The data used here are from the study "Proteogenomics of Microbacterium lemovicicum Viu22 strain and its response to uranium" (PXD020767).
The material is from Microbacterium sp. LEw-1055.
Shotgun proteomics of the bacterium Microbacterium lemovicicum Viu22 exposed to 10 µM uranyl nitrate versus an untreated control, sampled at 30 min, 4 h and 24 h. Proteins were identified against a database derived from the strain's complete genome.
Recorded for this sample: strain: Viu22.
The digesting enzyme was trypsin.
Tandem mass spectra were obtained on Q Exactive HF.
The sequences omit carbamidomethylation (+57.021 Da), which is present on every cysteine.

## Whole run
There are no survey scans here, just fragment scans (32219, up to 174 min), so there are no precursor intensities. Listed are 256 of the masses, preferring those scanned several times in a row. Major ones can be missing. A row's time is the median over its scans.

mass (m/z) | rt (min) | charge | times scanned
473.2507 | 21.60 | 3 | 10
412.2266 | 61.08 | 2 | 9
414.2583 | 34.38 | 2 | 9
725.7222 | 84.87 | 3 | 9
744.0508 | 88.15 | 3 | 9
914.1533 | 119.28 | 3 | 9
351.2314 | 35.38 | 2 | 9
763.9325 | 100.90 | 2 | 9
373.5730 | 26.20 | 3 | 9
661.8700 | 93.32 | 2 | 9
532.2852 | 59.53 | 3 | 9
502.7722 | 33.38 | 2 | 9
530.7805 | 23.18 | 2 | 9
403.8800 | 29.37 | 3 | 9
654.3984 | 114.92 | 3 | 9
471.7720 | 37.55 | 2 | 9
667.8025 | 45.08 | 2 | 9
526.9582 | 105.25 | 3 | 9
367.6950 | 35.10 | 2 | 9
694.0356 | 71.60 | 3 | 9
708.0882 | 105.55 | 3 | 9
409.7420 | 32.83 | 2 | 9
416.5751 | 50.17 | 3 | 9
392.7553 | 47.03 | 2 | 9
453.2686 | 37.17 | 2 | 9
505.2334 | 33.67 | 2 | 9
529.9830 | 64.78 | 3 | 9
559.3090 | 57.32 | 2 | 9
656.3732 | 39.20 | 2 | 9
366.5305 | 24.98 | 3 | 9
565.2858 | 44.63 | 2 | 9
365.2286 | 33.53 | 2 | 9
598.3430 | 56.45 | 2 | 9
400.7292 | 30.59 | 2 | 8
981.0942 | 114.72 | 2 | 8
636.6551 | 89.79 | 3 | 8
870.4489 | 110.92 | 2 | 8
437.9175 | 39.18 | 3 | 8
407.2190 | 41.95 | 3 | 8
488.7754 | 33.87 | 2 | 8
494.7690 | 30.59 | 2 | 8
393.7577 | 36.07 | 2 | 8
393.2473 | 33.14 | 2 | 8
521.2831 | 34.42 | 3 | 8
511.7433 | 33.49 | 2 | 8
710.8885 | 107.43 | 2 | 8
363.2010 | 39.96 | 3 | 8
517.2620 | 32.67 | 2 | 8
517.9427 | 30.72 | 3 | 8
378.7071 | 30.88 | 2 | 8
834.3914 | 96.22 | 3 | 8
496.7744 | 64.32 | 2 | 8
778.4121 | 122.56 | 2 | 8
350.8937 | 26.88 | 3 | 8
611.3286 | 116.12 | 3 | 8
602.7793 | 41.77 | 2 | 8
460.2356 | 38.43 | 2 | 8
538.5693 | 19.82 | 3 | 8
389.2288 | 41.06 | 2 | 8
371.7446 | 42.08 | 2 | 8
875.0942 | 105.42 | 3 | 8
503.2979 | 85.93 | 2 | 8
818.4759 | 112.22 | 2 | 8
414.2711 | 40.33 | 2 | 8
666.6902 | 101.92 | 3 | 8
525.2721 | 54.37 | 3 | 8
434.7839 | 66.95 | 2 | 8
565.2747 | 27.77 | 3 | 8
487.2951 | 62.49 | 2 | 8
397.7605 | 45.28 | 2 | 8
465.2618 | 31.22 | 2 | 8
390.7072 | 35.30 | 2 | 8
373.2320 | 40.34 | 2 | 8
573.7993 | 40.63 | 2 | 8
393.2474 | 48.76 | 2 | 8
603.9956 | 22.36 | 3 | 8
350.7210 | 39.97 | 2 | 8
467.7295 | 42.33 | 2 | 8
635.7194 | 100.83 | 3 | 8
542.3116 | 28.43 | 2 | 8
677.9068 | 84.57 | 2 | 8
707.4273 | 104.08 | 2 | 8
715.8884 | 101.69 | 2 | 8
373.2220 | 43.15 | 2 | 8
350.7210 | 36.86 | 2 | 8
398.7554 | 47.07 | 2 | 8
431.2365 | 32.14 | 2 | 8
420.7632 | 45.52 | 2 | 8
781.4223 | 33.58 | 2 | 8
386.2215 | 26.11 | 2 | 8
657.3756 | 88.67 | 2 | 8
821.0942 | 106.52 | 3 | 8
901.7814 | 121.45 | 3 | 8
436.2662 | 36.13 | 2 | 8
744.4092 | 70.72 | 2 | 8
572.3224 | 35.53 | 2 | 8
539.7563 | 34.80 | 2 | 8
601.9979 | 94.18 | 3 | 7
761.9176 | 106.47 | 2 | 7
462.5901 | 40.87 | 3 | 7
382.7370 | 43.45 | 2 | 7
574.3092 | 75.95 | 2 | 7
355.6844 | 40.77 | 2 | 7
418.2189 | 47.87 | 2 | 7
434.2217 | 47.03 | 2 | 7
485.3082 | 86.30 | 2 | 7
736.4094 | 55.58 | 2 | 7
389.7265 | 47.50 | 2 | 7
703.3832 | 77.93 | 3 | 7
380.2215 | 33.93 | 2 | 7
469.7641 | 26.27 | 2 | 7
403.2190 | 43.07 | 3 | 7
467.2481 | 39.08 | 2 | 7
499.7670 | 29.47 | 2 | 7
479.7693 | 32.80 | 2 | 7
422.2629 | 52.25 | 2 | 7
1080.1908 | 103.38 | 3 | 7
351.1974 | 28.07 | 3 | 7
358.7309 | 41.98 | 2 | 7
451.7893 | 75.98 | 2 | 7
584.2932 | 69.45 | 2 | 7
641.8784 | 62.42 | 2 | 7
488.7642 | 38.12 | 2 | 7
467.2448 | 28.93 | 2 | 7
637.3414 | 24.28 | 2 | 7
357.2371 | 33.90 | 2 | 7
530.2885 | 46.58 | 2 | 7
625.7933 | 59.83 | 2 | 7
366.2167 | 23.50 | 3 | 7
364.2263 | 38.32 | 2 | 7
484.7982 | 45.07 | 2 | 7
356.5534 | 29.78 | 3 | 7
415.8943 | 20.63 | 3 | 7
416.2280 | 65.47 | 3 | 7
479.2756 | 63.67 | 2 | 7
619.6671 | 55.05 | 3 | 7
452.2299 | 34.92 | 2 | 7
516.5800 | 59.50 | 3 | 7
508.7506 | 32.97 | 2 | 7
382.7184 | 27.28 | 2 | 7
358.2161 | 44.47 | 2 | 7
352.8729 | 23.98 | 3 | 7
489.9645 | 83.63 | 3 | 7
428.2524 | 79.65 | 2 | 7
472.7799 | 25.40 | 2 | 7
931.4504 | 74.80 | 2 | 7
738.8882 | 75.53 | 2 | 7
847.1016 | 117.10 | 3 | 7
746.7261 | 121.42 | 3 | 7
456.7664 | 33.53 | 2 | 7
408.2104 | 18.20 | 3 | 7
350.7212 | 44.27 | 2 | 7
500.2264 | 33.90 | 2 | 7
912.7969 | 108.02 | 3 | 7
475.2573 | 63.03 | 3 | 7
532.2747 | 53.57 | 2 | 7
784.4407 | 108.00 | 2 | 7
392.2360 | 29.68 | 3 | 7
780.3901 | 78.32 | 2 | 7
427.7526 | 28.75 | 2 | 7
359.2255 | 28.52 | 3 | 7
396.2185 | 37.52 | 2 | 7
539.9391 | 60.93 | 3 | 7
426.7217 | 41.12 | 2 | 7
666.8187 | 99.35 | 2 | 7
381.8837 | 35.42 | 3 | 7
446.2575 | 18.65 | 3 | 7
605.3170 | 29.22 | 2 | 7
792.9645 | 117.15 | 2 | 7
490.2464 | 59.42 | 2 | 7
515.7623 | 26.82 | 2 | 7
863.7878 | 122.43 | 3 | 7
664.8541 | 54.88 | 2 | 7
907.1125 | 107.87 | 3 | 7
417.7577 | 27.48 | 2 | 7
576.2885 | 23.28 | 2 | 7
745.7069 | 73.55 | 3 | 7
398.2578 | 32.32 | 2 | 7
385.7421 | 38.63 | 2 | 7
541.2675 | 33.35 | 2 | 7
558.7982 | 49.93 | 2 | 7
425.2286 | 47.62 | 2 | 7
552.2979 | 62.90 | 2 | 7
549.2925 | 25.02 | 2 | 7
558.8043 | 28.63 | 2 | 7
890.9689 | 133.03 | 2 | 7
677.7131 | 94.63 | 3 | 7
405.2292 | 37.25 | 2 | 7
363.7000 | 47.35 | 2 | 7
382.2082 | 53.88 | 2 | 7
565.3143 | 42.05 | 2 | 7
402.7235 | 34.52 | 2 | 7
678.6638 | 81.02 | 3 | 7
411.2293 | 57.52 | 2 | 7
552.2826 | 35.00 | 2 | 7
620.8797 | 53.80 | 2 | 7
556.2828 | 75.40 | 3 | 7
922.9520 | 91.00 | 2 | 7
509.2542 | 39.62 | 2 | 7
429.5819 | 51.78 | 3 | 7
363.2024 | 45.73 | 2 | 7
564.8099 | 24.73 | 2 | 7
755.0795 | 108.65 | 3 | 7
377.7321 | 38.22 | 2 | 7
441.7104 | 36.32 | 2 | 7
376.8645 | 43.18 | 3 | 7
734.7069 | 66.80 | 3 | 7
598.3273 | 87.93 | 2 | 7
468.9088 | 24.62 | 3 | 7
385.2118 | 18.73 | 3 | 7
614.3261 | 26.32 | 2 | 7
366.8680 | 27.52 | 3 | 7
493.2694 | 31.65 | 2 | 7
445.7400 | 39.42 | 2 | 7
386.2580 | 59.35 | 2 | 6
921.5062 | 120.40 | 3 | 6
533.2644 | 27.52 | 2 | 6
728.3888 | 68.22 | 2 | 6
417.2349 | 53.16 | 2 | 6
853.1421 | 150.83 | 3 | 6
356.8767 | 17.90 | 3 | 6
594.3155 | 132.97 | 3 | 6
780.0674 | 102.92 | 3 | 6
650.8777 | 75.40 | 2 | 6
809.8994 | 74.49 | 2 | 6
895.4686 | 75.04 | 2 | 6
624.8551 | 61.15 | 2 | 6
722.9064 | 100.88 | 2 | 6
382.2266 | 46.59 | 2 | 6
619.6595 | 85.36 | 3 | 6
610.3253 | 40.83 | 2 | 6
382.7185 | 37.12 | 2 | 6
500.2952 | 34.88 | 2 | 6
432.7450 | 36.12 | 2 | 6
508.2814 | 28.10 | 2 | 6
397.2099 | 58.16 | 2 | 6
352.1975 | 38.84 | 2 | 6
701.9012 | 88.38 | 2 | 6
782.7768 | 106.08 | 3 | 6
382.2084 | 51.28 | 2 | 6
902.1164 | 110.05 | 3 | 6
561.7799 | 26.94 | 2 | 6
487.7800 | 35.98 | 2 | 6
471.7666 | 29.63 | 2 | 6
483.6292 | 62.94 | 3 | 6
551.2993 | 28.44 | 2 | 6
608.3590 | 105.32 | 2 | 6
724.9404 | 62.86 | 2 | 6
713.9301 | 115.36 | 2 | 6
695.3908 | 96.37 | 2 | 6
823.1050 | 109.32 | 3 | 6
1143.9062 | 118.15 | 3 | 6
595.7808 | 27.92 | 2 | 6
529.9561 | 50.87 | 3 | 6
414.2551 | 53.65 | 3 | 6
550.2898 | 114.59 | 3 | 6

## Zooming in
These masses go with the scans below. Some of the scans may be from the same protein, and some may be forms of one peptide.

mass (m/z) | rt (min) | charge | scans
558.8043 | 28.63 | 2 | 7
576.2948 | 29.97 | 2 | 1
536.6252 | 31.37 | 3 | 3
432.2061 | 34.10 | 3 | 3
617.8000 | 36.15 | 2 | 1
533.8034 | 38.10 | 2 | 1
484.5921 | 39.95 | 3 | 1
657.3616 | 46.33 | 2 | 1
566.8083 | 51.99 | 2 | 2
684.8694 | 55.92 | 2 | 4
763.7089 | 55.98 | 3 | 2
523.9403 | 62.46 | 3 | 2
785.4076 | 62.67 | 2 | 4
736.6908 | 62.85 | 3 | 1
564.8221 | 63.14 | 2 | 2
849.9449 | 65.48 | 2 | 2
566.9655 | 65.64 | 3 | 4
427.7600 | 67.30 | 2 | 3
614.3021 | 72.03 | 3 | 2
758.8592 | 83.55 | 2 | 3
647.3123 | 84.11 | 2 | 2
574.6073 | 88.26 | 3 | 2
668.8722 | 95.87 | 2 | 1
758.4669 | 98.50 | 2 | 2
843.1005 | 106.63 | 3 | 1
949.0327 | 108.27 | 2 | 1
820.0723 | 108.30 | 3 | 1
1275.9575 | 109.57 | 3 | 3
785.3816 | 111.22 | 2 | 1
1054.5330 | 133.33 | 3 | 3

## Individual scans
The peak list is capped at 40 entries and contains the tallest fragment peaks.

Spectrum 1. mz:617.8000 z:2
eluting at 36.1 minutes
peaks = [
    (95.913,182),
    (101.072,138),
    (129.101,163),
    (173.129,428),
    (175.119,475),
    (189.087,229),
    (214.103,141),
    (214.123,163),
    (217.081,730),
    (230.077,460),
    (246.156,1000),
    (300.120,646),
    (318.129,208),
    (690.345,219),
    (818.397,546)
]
Marked peaks:
| m/z | ion |
|---|---|
| 101.072 | Imm-Q |
| 175.119 | y(1) |
| 189.087 | a(2) |
| 217.081 | b(2) |
| 246.156 | y(2) |
| 300.120 | b(3)-H2O |
| 318.129 | b(3) |
| 690.345 | y(6) |
| 818.397 | y(7) |
Possible sequences:
  TDTVQTDLDAR (99%)

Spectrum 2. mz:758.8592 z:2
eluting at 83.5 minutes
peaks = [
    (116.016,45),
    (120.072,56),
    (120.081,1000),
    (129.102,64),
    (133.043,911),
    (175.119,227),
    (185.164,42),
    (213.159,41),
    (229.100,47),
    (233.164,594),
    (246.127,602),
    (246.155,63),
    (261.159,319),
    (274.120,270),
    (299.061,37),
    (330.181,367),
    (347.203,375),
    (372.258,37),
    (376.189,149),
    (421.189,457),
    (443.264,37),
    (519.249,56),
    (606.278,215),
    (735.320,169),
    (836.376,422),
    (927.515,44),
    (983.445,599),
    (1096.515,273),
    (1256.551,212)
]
Marked peaks:
| m/z | ion |
|---|---|
| 120.081 | Imm-F |
| 133.043 | Imm-C(cam) |
| 175.119 | y(1) |
| 233.164 | a(2) |
| 246.127 | LC-CO internal |
| 246.155 | y(2) |
| 261.159 | b(2) |
| 274.120 | LC internal |
| 330.181 | y(3)-NH3 |
| 347.203 | y(3) |
| 421.189 | b(3) |
| 519.249 | y(5) |
| 606.278 | y(6) |
| 735.320 | y(7) |
| 836.376 | y(8) |
| 983.445 | y(9) |
| 1096.515 | y(10) |
| 1256.551 | y(11) |
Possible sequences:
  FLCIFTESGDTAR (99%)

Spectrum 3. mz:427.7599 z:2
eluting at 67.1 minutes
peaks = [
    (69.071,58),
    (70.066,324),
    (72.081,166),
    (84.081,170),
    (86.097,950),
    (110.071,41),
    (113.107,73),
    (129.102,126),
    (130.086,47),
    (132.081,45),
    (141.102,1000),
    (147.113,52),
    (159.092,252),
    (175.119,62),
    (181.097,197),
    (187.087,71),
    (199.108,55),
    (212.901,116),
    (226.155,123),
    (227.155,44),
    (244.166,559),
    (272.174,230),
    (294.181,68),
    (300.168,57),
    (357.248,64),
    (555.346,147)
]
Marked peaks:
| m/z | ion |
|---|---|
| 70.066 | Imm-P |
| 84.081 | Imm-K-NH3 |
| 86.097 | Imm-L/I |
| 129.102 | y(1)-H2O |
| 130.086 | y(1)-NH3 |
| 147.113 | y(1) |
| 159.092 | Imm-W |
| 181.097 | PT-H2O internal |
| 199.108 | PT internal |
| 226.155 | y(2)-H2O |
| 244.166 | y(2) |
| 272.174 | a(2) |
| 300.168 | b(2) |
| 357.248 | y(3) |
| 555.346 | y(5) |
Possible sequences:
  IWPTLPK (99%)

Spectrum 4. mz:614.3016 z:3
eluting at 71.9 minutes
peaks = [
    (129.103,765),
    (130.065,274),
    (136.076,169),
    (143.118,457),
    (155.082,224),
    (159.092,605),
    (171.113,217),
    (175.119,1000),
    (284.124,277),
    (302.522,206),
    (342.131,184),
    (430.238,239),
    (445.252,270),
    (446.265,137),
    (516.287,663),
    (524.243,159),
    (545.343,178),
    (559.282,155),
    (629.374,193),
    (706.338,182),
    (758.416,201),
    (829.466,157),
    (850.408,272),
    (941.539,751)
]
Marked peaks:
| m/z | ion |
|---|---|
| 136.076 | Imm-Y |
| 159.092 | Imm-W |
| 175.119 | y(1) |
| 524.243 | y(4) |
| 559.282 | y(9)-H2O++ |
| 706.338 | b(6) |
| 850.408 | y(7) |
Possible sequences:
  KYDVEAWVPTQDAYR (90%)

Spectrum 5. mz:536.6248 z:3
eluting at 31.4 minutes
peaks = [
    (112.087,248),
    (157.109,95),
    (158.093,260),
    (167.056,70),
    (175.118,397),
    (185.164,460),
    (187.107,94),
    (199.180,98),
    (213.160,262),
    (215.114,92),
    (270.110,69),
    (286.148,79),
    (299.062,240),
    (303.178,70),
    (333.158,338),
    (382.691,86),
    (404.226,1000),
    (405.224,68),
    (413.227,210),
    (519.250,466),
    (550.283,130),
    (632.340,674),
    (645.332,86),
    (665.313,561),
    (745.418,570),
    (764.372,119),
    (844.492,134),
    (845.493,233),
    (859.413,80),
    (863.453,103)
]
Marked peaks:
| m/z | ion |
|---|---|
| 112.087 | Imm-R-NH3 |
| 157.109 | y(1)-H2O |
| 158.093 | y(1)-NH3 |
| 175.118 | y(1) |
| 185.164 | VI-CO internal |
| 213.160 | VI internal |
| 215.114 | y(2)-NH3 |
| 286.148 | y(3)-NH3 |
| 303.178 | y(3) |
| 333.158 | b(5)++ |
| 382.691 | b(6)++ |
| 404.226 | y(4) |
| 413.227 | b(3) |
| 519.250 | y(5) |
| 550.283 | b(4) |
| 632.340 | y(6) |
| 665.313 | b(5) |
| 745.418 | y(7) |
| 764.372 | b(6) |
| 844.492 | y(8) |
| 863.453 | b(7) |
Possible sequences:
  RQQHDVVIIDTAGR (99%)

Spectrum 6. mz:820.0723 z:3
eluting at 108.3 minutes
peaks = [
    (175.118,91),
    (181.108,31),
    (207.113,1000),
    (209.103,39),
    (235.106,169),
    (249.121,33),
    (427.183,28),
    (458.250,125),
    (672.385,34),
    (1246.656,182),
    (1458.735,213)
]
Marked peaks:
| m/z | ion |
|---|---|
| 175.118 | y(1) |
| 181.108 | AH-CO internal |
| 207.113 | a(2) |
| 209.103 | AH internal |
| 235.106 | b(2) |
| 249.121 | TF internal |
| 458.250 | y(3) |
| 672.385 | y(5) |
| 1246.656 | y(10) |
| 1458.735 | y(12) |
Possible sequences:
  SFESDLLAHPDPTTFQTLPWR (90%)

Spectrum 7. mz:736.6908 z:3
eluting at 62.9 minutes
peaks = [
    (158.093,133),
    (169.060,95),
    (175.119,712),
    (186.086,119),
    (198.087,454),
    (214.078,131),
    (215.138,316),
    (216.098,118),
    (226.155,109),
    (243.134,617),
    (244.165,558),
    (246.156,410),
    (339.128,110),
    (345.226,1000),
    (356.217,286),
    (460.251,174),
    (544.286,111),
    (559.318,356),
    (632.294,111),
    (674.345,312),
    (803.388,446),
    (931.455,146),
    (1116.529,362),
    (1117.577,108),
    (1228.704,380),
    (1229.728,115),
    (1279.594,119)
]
Marked peaks:
| m/z | ion |
|---|---|
| 158.093 | y(1)-NH3 |
| 175.119 | y(1) |
| 186.086 | GQ internal |
| 198.087 | b(2)-H2O |
| 216.098 | b(2) |
| 345.226 | y(3) |
| 460.251 | y(4) |
| 559.318 | y(5) |
| 674.345 | y(6) |
| 803.388 | y(7) |
| 931.455 | y(8) |
| 1116.529 | y(10) |
| 1279.594 | y(11) |
Possible sequences:
  QSASLGVQSAYGQQEDVDGIR (99%)

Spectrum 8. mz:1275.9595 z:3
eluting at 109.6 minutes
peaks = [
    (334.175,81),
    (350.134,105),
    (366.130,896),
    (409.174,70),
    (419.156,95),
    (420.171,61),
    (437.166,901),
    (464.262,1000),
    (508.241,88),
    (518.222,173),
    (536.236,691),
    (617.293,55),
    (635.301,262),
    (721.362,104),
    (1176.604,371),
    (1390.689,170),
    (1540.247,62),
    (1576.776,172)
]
Marked peaks:
| m/z | ion |
|---|---|
| 334.175 | YAV internal |
| 350.134 | DYA internal |
| 366.130 | b(3) |
| 409.174 | a(4) |
| 419.156 | b(4)-H2O |
| 437.166 | b(4) |
| 464.262 | y(4) |
| 508.241 | a(5) |
| 518.222 | b(5)-H2O |
| 536.236 | b(5) |
| 617.293 | b(6)-H2O |
| 635.301 | b(6) |
| 721.362 | y(7) |
| 1176.604 | y(11) |
| 1390.689 | y(13) |
| 1576.776 | y(15) |
Possible sequences:
  SDYAVVNPATGQTLATYPTLADADVDGRIEAADAAFR (90%)

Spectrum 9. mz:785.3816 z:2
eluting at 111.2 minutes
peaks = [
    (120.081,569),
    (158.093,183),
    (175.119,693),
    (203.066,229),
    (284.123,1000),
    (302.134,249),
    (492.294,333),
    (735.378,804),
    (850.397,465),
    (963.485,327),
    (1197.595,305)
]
Marked peaks:
| m/z | ion |
|---|---|
| 120.081 | Imm-F |
| 158.093 | y(1)-NH3 |
| 175.119 | y(1) |
| 203.066 | b(2) |
| 284.123 | b(3)-H2O |
| 302.134 | b(3) |
| 492.294 | y(4) |
| 735.378 | y(7) |
| 850.397 | y(8) |
| 963.485 | y(9) |
| 1197.595 | y(11) |
Possible sequences:
  DSVASFLDGADVAFR (99%)

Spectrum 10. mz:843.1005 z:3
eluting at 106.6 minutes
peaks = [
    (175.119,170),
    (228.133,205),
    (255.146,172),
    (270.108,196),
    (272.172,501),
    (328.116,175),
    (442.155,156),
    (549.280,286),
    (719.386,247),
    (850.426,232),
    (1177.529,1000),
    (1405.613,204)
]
Marked peaks:
| m/z | ion |
|---|---|
| 175.119 | y(1) |
| 228.133 | LN internal |
| 255.146 | y(2)-NH3 |
| 270.108 | GPD internal |
| 272.172 | y(2) |
| 328.116 | PDD internal |
| 442.155 | NPDD internal |
| 549.280 | y(4) |
| 719.386 | y(6) |
| 850.426 | y(7) |
| 1177.529 | y(10) |
| 1405.613 | y(12) |
Possible sequences:
  AVIGPDTAALVLNNPDDMGIYNPR isolated at M+1 (90%)

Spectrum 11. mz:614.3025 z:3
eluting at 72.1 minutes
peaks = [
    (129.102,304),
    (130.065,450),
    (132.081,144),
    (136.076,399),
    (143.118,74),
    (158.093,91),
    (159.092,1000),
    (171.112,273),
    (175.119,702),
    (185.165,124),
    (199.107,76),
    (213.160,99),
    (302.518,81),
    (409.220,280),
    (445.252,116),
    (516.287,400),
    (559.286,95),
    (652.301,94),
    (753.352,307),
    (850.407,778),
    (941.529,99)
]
Marked peaks:
| m/z | ion |
|---|---|
| 136.076 | Imm-Y |
| 158.093 | y(1)-NH3 |
| 159.092 | Imm-W |
| 171.112 | PT-CO internal |
| 175.119 | y(1) |
| 199.107 | PT internal |
| 409.220 | y(3) |
| 652.301 | y(5) |
| 753.352 | y(6) |
| 850.407 | y(7) |
Possible sequences:
  KYDVEAWVPTQDAYR (90%)

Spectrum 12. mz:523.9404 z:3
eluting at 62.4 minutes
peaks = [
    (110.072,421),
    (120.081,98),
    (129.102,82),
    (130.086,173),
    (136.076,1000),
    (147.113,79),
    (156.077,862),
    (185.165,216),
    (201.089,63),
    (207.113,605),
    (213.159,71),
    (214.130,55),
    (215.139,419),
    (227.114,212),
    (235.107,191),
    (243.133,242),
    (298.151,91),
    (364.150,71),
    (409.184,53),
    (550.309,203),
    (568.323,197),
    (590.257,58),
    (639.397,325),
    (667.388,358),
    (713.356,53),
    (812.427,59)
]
Marked peaks:
| m/z | ion |
|---|---|
| 110.072 | Imm-H |
| 136.076 | Imm-Y |
| 156.077 | y(1) |
| 185.165 | VI-CO internal |
| 201.089 | EA internal |
| 207.113 | AY-CO internal |
| 213.159 | VI internal |
| 214.130 | b(2) |
| 215.139 | IE-CO internal |
| 227.114 | y(2) |
| 235.107 | AY internal |
| 243.133 | IE internal |
| 298.151 | y(3) |
| 364.150 | EAY internal |
| 409.184 | y(4)-H2O |
| 550.309 | b(6)-H2O |
| 568.323 | b(6) |
| 590.257 | y(5) |
| 639.397 | a(7) |
| 667.388 | b(7) |
Possible sequences:
  GRVPASVIEAYEAAH (99%)

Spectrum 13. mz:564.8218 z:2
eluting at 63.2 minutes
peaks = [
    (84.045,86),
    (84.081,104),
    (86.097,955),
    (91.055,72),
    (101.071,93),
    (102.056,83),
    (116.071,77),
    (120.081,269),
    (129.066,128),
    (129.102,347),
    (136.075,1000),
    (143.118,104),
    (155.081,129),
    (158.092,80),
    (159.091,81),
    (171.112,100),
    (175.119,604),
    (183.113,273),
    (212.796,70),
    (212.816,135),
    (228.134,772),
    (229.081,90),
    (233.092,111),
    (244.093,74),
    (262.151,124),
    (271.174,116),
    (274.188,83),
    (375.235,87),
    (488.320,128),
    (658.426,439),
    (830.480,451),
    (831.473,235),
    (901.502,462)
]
Marked peaks:
| m/z | ion |
|---|---|
| 86.097 | Imm-L/I |
| 101.071 | a(2) |
| 129.066 | b(2) |
| 143.118 | VA-CO internal |
| 158.092 | y(1)-NH3 |
| 171.112 | VA internal |
| 175.119 | y(1) |
| 228.134 | b(3) |
| 244.093 | AGD internal |
| 262.151 | y(2) |
| 375.235 | y(3) |
| 488.320 | y(4) |
| 658.426 | y(6) |
| 830.480 | y(8) |
| 901.502 | y(9) |
Possible sequences:
  AGVAGDGLLLSR (99%)

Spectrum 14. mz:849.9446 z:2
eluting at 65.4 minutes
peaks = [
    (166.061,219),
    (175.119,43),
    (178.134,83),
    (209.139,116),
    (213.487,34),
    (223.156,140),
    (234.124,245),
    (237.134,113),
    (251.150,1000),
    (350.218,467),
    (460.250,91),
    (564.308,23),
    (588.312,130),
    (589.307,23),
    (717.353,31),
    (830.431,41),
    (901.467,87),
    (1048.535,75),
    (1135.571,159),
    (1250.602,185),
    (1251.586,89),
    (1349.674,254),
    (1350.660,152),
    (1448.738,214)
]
Marked peaks:
| m/z | ion |
|---|---|
| 175.119 | y(1) |
| 209.139 | HV-CO internal |
| 223.156 | a(2) |
| 237.134 | HV internal |
| 251.150 | b(2) |
| 350.218 | b(3) |
| 460.250 | y(4) |
| 564.308 | b(5) |
| 588.312 | y(6) |
| 717.353 | y(7) |
| 830.431 | y(8) |
| 901.467 | y(9) |
| 1048.535 | y(10) |
| 1135.571 | y(11) |
| 1250.602 | y(12) |
| 1349.674 | y(13) |
| 1448.738 | y(14) |
Possible sequences:
  LHVVDSFAIEGAPSTR (99%)

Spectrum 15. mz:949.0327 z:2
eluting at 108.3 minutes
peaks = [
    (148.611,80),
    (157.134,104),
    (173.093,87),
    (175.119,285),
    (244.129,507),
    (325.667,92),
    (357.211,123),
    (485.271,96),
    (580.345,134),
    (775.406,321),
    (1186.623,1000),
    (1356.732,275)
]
Marked peaks:
| m/z | ion |
|---|---|
| 173.093 | b(2) |
| 175.119 | y(1) |
| 244.129 | b(3) |
| 357.211 | b(4) |
| 580.345 | b(7)-H2O |
| 775.406 | y(7) |
| 1186.623 | y(11) |
| 1356.732 | y(13) |
Possible sequences:
  TAAILAGLPQSVPGFAIDR (90%)

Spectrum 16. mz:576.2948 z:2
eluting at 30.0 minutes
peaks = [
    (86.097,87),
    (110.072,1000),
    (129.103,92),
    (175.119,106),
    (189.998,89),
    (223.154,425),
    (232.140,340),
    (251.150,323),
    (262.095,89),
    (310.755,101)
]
Marked peaks:
| m/z | ion |
|---|---|
| 86.097 | Imm-L/I |
| 110.072 | Imm-H |
| 175.119 | y(1) |
| 223.154 | a(2) |
| 232.140 | y(2) |
| 251.150 | b(2) |
Possible sequences:
  HLDAALSPDGR (60%)

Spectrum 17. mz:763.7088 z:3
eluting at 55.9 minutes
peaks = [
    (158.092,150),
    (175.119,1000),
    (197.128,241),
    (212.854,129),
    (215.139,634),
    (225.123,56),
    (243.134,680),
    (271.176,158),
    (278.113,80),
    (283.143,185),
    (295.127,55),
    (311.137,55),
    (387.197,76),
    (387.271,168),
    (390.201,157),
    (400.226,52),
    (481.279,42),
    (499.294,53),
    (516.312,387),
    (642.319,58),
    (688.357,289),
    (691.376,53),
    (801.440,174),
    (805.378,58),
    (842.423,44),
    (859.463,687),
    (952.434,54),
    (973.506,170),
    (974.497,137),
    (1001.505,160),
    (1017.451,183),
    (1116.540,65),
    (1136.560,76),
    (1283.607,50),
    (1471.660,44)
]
Marked peaks:
| m/z | ion |
|---|---|
| 158.092 | y(1)-NH3 |
| 175.119 | y(1) |
| 215.139 | a(2) |
| 225.123 | b(2)-H2O |
| 243.134 | b(2) |
| 271.176 | y(2)-NH3 |
| 387.271 | y(3) |
| 499.294 | y(4)-NH3 |
| 516.312 | y(4) |
| 642.319 | b(5) |
| 688.357 | y(6) |
| 801.440 | y(7) |
| 805.378 | b(6) |
| 1001.505 | y(9) |
| 1017.451 | b(8) |
| 1116.540 | y(10) |
| 1471.660 | b(12)-NH3 |
Possible sequences:
  ELENRYPDRDAEIGDEVLR (99%)

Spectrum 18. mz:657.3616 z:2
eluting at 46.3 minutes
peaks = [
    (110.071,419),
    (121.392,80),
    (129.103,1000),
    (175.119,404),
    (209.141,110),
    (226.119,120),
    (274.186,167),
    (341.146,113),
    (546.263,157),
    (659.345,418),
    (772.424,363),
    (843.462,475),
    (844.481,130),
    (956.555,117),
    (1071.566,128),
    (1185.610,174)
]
Marked peaks:
| m/z | ion |
|---|---|
| 175.119 | y(1) |
| 226.119 | b(2)-NH3 |
| 341.146 | b(3)-NH3 |
| 546.263 | y(5) |
| 659.345 | y(6) |
| 772.424 | y(7) |
| 843.462 | y(8) |
| 956.555 | y(9) |
| 1071.566 | y(10) |
| 1185.610 | y(11) |
Possible sequences:
  KNDLAILGENAR (99%)

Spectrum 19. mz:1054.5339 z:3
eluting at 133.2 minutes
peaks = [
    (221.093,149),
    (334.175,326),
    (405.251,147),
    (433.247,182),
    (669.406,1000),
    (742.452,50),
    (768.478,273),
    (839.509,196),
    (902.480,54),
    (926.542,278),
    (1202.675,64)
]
Marked peaks:
| m/z | ion |
|---|---|
| 221.093 | b(2) |
| 334.175 | b(3) |
| 405.251 | a(4) |
| 433.247 | b(4) |
| 669.406 | y(6) |
| 742.452 | b(7) |
| 768.478 | y(7) |
| 839.509 | y(8) |
| 902.480 | b(8) |
| 926.542 | y(9) |
Possible sequences:
  YGLVPVICVGETADDLEEFGASAVPVGQLR (90%)

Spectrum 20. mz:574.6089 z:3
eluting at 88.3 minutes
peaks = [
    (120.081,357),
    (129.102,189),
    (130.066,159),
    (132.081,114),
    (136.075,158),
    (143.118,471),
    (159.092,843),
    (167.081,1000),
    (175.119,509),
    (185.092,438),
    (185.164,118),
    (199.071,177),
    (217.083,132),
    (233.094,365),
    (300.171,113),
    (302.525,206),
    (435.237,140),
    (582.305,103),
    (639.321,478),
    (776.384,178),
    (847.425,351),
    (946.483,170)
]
Marked peaks:
| m/z | ion |
|---|---|
| 120.081 | Imm-F |
| 136.075 | Imm-Y |
| 159.092 | Imm-W |
| 175.119 | y(1) |
| 199.071 | SE-H2O internal |
| 217.083 | SE internal |
| 233.094 | a(2) |
| 300.171 | WL internal |
| 435.237 | y(3) |
| 582.305 | y(4) |
| 639.321 | y(5) |
| 776.384 | y(6) |
| 847.425 | y(7) |
| 946.483 | y(8) |
Possible sequences:
  EMSEWLVAHGFPYR (98%)

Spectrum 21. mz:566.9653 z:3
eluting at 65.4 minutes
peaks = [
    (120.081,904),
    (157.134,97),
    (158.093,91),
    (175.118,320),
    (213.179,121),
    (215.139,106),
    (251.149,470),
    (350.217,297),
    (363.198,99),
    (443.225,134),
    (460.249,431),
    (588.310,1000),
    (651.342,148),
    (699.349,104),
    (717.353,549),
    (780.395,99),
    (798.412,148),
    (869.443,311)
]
Same neutral mass as scan 14, at another charge and at about the same time. The peaks in common include scan 14's b(2), b(3), y(1), y(4), y(6) and y(7).
Marked peaks:
| m/z | ion |
|---|---|
| 120.081 | Imm-F |
| 158.093 | y(1)-NH3 |
| 175.118 | y(1) |
| 251.149 | b(2) |
| 350.217 | b(3) |
| 363.198 | y(3) |
| 443.225 | y(4)-NH3 |
| 460.249 | y(4) |
| 588.310 | y(6) |
| 651.342 | b(6) |
| 717.353 | y(7) |
| 780.395 | b(7)-H2O |
| 798.412 | b(7) |
| 869.443 | b(8) |
Possible sequences:
  LHVVDSFAIEGAPSTR (99%)

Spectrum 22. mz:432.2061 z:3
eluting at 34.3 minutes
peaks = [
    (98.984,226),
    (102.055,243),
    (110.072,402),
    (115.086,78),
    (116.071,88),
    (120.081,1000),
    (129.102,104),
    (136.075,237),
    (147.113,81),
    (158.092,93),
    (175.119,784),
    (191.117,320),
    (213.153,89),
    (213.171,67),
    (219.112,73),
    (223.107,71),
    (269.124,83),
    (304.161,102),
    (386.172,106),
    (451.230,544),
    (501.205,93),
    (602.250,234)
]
Marked peaks:
| m/z | ion |
|---|---|
| 102.055 | Imm-E |
| 120.081 | Imm-F |
| 158.092 | y(1)-NH3 |
| 175.119 | y(1) |
| 304.161 | y(2) |
| 451.230 | y(3) |
| 501.205 | DRND internal |
| 602.250 | b(5) |
Possible sequences:
  TDRNDELFER (90%)

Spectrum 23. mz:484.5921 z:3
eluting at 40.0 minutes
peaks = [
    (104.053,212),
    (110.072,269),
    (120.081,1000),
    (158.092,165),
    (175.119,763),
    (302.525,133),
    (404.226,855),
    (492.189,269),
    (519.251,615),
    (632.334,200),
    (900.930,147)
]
Relative to scan 5, the neutral mass is about 156.10 Da lighter. The peaks in common include that scan's y(1), y(4), y(5) and y(6).
Marked peaks:
| m/z | ion |
|---|---|
| 110.072 | Imm-H |
| 158.092 | y(1)-NH3 |
| 175.119 | y(1) |
| 404.226 | y(4) |
| 492.189 | b(4)-NH3 |
| 519.251 | y(5) |
| 632.334 | y(6) |
Possible sequences:
  QQHDVVIIDTAGR (90%)

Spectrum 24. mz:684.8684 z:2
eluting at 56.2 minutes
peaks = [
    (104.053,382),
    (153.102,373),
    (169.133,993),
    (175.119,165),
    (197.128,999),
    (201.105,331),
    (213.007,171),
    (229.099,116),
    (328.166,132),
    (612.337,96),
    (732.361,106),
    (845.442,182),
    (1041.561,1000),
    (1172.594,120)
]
Marked peaks:
| m/z | ion |
|---|---|
| 104.053 | Imm-M |
| 169.133 | a(2) |
| 175.119 | y(1) |
| 197.128 | b(2) |
| 201.105 | PM-CO internal |
| 229.099 | PM internal |
| 328.166 | b(3) |
| 732.361 | y(6) |
| 845.442 | y(7) |
| 1041.561 | y(9) |
| 1172.594 | y(10) |
Possible sequences:
  VPMPVIQQETAR (90%)

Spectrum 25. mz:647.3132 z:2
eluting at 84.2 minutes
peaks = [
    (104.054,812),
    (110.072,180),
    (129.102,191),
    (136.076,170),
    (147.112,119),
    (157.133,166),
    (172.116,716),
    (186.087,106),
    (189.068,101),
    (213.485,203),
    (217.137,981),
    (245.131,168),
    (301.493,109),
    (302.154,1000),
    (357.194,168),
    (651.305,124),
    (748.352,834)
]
Marked peaks:
| m/z | ion |
|---|---|
| 104.054 | Imm-M |
| 129.102 | y(1)-H2O |
| 147.112 | y(1) |
| 186.087 | GQ internal |
| 189.068 | GM internal |
| 217.137 | a(2) |
| 245.131 | b(2) |
| 302.154 | b(3) |
| 651.305 | y(6) |
| 748.352 | y(7) |
Possible sequences:
  MLGMLPGMGQMK (90%)

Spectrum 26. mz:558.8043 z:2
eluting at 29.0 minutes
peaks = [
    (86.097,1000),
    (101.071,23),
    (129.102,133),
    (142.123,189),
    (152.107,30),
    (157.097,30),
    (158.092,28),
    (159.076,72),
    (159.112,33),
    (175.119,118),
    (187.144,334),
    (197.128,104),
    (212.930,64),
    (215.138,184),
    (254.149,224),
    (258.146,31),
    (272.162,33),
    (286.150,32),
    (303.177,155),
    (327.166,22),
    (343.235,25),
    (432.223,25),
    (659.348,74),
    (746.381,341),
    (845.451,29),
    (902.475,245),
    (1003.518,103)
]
Marked peaks:
| m/z | ion |
|---|---|
| 86.097 | Imm-L/I |
| 101.071 | Imm-Q |
| 129.102 | GV-CO internal |
| 157.097 | GV internal |
| 158.092 | y(1)-NH3 |
| 159.076 | TG internal |
| 175.119 | y(1) |
| 187.144 | a(2) |
| 197.128 | b(2)-H2O |
| 215.138 | b(2) |
| 254.149 | b(3)-H2O |
| 258.146 | TGV internal |
| 272.162 | b(3) |
| 286.150 | y(2)-NH3 |
| 303.177 | y(2) |
| 432.223 | y(3) |
| 659.348 | y(5) |
| 746.381 | y(6) |
| 845.451 | y(7) |
| 902.475 | y(8) |
| 1003.518 | y(9) |
Possible sequences:
  ITGVSVQEQR (99%)

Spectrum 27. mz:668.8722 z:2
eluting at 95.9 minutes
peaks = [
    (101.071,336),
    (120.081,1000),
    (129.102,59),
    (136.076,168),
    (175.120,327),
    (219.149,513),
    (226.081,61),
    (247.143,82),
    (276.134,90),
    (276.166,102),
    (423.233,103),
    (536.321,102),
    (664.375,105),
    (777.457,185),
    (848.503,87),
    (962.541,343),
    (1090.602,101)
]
Marked peaks:
| m/z | ion |
|---|---|
| 101.071 | Imm-Q |
| 120.081 | Imm-F |
| 175.120 | y(1) |
| 219.149 | a(2) |
| 247.143 | b(2) |
| 276.134 | FQ internal |
| 276.166 | y(2) |
| 423.233 | y(3) |
| 536.321 | y(4) |
| 664.375 | y(5) |
| 777.457 | y(6) |
| 848.503 | y(7) |
| 962.541 | y(8) |
| 1090.602 | y(9) |
Possible sequences:
  VFQNALQLFTR (99%)

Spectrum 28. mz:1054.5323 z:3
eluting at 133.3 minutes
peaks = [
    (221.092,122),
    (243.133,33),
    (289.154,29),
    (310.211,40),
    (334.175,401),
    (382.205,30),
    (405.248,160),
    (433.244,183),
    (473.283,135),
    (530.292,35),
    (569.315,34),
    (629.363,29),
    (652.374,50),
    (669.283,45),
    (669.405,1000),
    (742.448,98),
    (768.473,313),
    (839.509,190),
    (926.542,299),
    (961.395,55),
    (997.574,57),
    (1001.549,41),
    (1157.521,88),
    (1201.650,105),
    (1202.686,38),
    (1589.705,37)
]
Same precursor as scan 19 and at about the same time. Recurring here: that scan's b(2), b(3), b(4), b(7), y(6), y(7), y(8) and y(9).
Marked peaks:
| m/z | ion |
|---|---|
| 221.092 | b(2) |
| 243.133 | LE internal |
| 310.211 | LVP internal |
| 334.175 | b(3) |
| 382.205 | PVGQ internal |
| 405.248 | a(4) |
| 433.244 | b(4) |
| 473.283 | y(4) |
| 530.292 | b(5) |
| 569.315 | PVICV internal |
| 629.363 | b(6) |
| 652.374 | y(6)-NH3 |
| 669.405 | y(6) |
| 742.448 | b(7) |
| 768.473 | y(7) |
| 839.509 | y(8) |
| 926.542 | y(9) |
| 997.574 | y(10) |
| 1001.549 | b(9) |
Possible sequences:
  YGLVPVICVGETADDLEEFGASAVPVGQLR (90%)

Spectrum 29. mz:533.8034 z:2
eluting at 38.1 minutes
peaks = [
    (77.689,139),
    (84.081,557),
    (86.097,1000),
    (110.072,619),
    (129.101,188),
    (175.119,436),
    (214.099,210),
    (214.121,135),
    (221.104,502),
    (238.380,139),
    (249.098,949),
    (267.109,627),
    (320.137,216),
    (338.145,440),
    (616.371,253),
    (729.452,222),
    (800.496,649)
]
Marked peaks:
| m/z | ion |
|---|---|
| 86.097 | Imm-L/I |
| 110.072 | Imm-H |
| 175.119 | y(1) |
| 249.098 | b(2)-H2O |
| 267.109 | b(2) |
| 320.137 | b(3)-H2O |
| 338.145 | b(3) |
| 616.371 | y(5) |
| 729.452 | y(6) |
| 800.496 | y(7) |
Possible sequences:
  EHAILQSLR (99%)

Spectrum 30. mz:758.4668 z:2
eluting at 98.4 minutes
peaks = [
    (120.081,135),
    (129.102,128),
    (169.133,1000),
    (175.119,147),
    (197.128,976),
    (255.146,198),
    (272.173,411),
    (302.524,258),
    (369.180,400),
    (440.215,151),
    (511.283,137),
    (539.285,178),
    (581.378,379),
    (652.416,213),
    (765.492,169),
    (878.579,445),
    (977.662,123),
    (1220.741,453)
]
Marked peaks:
| m/z | ion |
|---|---|
| 169.133 | a(2) |
| 175.119 | y(1) |
| 197.128 | b(2) |
| 255.146 | y(2)-NH3 |
| 272.173 | y(2) |
| 369.180 | PVGD internal |
| 440.215 | PVGDA internal |
| 539.285 | b(6) |
| 581.378 | y(5) |
| 652.416 | y(6) |
| 765.492 | y(7) |
| 878.579 | y(8) |
| 977.662 | y(9) |
| 1220.741 | y(12) |
Possible sequences:
  VPVGDAVLLAPVIPR (99%)

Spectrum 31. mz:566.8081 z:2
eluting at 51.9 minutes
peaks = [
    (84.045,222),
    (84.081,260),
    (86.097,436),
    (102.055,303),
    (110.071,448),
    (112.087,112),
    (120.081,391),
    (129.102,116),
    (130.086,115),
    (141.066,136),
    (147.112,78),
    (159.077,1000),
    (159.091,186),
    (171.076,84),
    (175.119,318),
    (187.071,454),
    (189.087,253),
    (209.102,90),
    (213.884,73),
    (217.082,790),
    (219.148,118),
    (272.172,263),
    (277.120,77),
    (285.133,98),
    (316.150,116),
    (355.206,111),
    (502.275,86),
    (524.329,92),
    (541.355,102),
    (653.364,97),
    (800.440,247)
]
Marked peaks:
| m/z | ion |
|---|---|
| 84.045 | Imm-E-H2O |
| 86.097 | Imm-L/I |
| 102.055 | Imm-E |
| 112.087 | Imm-R-NH3 |
| 120.081 | Imm-F |
| 175.119 | y(1) |
| 189.087 | a(2) |
| 217.082 | b(2) |
| 272.172 | y(2) |
| 277.120 | FE internal |
| 316.150 | b(3) |
| 524.329 | y(4)-NH3 |
| 541.355 | y(4) |
| 800.440 | y(6)-NH3 |
Possible sequences:
  TDVFELRPR (99%)

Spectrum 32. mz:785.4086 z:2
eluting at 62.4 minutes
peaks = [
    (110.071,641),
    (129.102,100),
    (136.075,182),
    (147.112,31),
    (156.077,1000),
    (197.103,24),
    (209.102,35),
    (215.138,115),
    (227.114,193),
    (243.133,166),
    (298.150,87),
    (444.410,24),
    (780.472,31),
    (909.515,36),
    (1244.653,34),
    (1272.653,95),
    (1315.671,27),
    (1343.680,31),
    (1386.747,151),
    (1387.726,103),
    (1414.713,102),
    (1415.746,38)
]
The same neutral mass as scan 12, at another charge and at about the same time. Recurring here: that scan's y(1), y(2) and y(3).
Marked peaks:
| m/z | ion |
|---|---|
| 110.071 | Imm-H |
| 136.075 | Imm-Y |
| 156.077 | y(1) |
| 197.103 | b(2)-NH3 |
| 209.102 | y(2)-H2O |
| 215.138 | IE-CO internal |
| 227.114 | y(2) |
| 243.133 | IE internal |
| 298.150 | y(3) |
| 780.472 | b(8) |
| 909.515 | b(9) |
| 1244.653 | a(12) |
| 1272.653 | b(12) |
| 1343.680 | b(13) |
| 1414.713 | b(14) |
Possible sequences:
  GRVPASVIEAYEAAH (90%)

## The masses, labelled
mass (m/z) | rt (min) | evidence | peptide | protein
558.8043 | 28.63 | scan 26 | ITGVSVQEQR | rpsR
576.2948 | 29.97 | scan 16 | HLDAALSPDGR (uncertain) | -
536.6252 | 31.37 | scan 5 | RQQHDVVIIDTAGR | ffh
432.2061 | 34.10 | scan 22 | TDRNDELFER | -
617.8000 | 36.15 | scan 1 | TDTVQTDLDAR | -
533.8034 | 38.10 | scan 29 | EHAILQSLR | -
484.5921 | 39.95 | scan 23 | QQHDVVIIDTAGR | ffh
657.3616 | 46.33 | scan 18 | KNDLAILGENAR | -
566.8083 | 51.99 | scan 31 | TDVFELRPR | ABC transporter ATP-binding protein (A0A147F5E1)
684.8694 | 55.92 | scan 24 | VPMPVIQQETAR | -
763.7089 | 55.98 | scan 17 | ELENRYPDRDAEIGDEVLR | -
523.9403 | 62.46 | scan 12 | GRVPASVIEAYEAAH | -
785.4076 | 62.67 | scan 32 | GRVPASVIEAYEAAH | -
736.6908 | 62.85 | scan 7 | QSASLGVQSAYGQQEDVDGIR | -
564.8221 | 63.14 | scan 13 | AGVAGDGLLLSR | -
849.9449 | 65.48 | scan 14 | LHVVDSFAIEGAPSTR | -
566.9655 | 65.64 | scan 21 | LHVVDSFAIEGAPSTR | -
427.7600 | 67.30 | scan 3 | IWPTLPK | -
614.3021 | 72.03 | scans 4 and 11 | KYDVEAWVPTQDAYR | -
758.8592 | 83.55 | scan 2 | FLCIFTESGDTAR | -
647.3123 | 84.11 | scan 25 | MLGMLPGMGQMK | ffh
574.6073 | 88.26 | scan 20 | EMSEWLVAHGFPYR | -
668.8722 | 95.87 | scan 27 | VFQNALQLFTR | -
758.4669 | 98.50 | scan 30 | VPVGDAVLLAPVIPR | -
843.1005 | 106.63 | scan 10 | AVIGPDTAALVLNNPDDMGIYNPR isolated at M+1 | -
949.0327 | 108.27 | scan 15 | TAAILAGLPQSVPGFAIDR | -
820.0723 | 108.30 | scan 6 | SFESDLLAHPDPTTFQTLPWR | -
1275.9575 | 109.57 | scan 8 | SDYAVVNPATGQTLATYPTLADADVDGRIEAADAAFR | -
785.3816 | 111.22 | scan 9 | DSVASFLDGADVAFR | -
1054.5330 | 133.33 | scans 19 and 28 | YGLVPVICVGETADDLEEFGASAVPVGQLR | -

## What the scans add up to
- Scans 5, 23 and 25: 3 peptides of Signal recognition particle protein (ffh, A0AAD3ZZP9, Microbacterium maritypicum). These scans cover residues 185-198 and 353-364 of its 521 residues.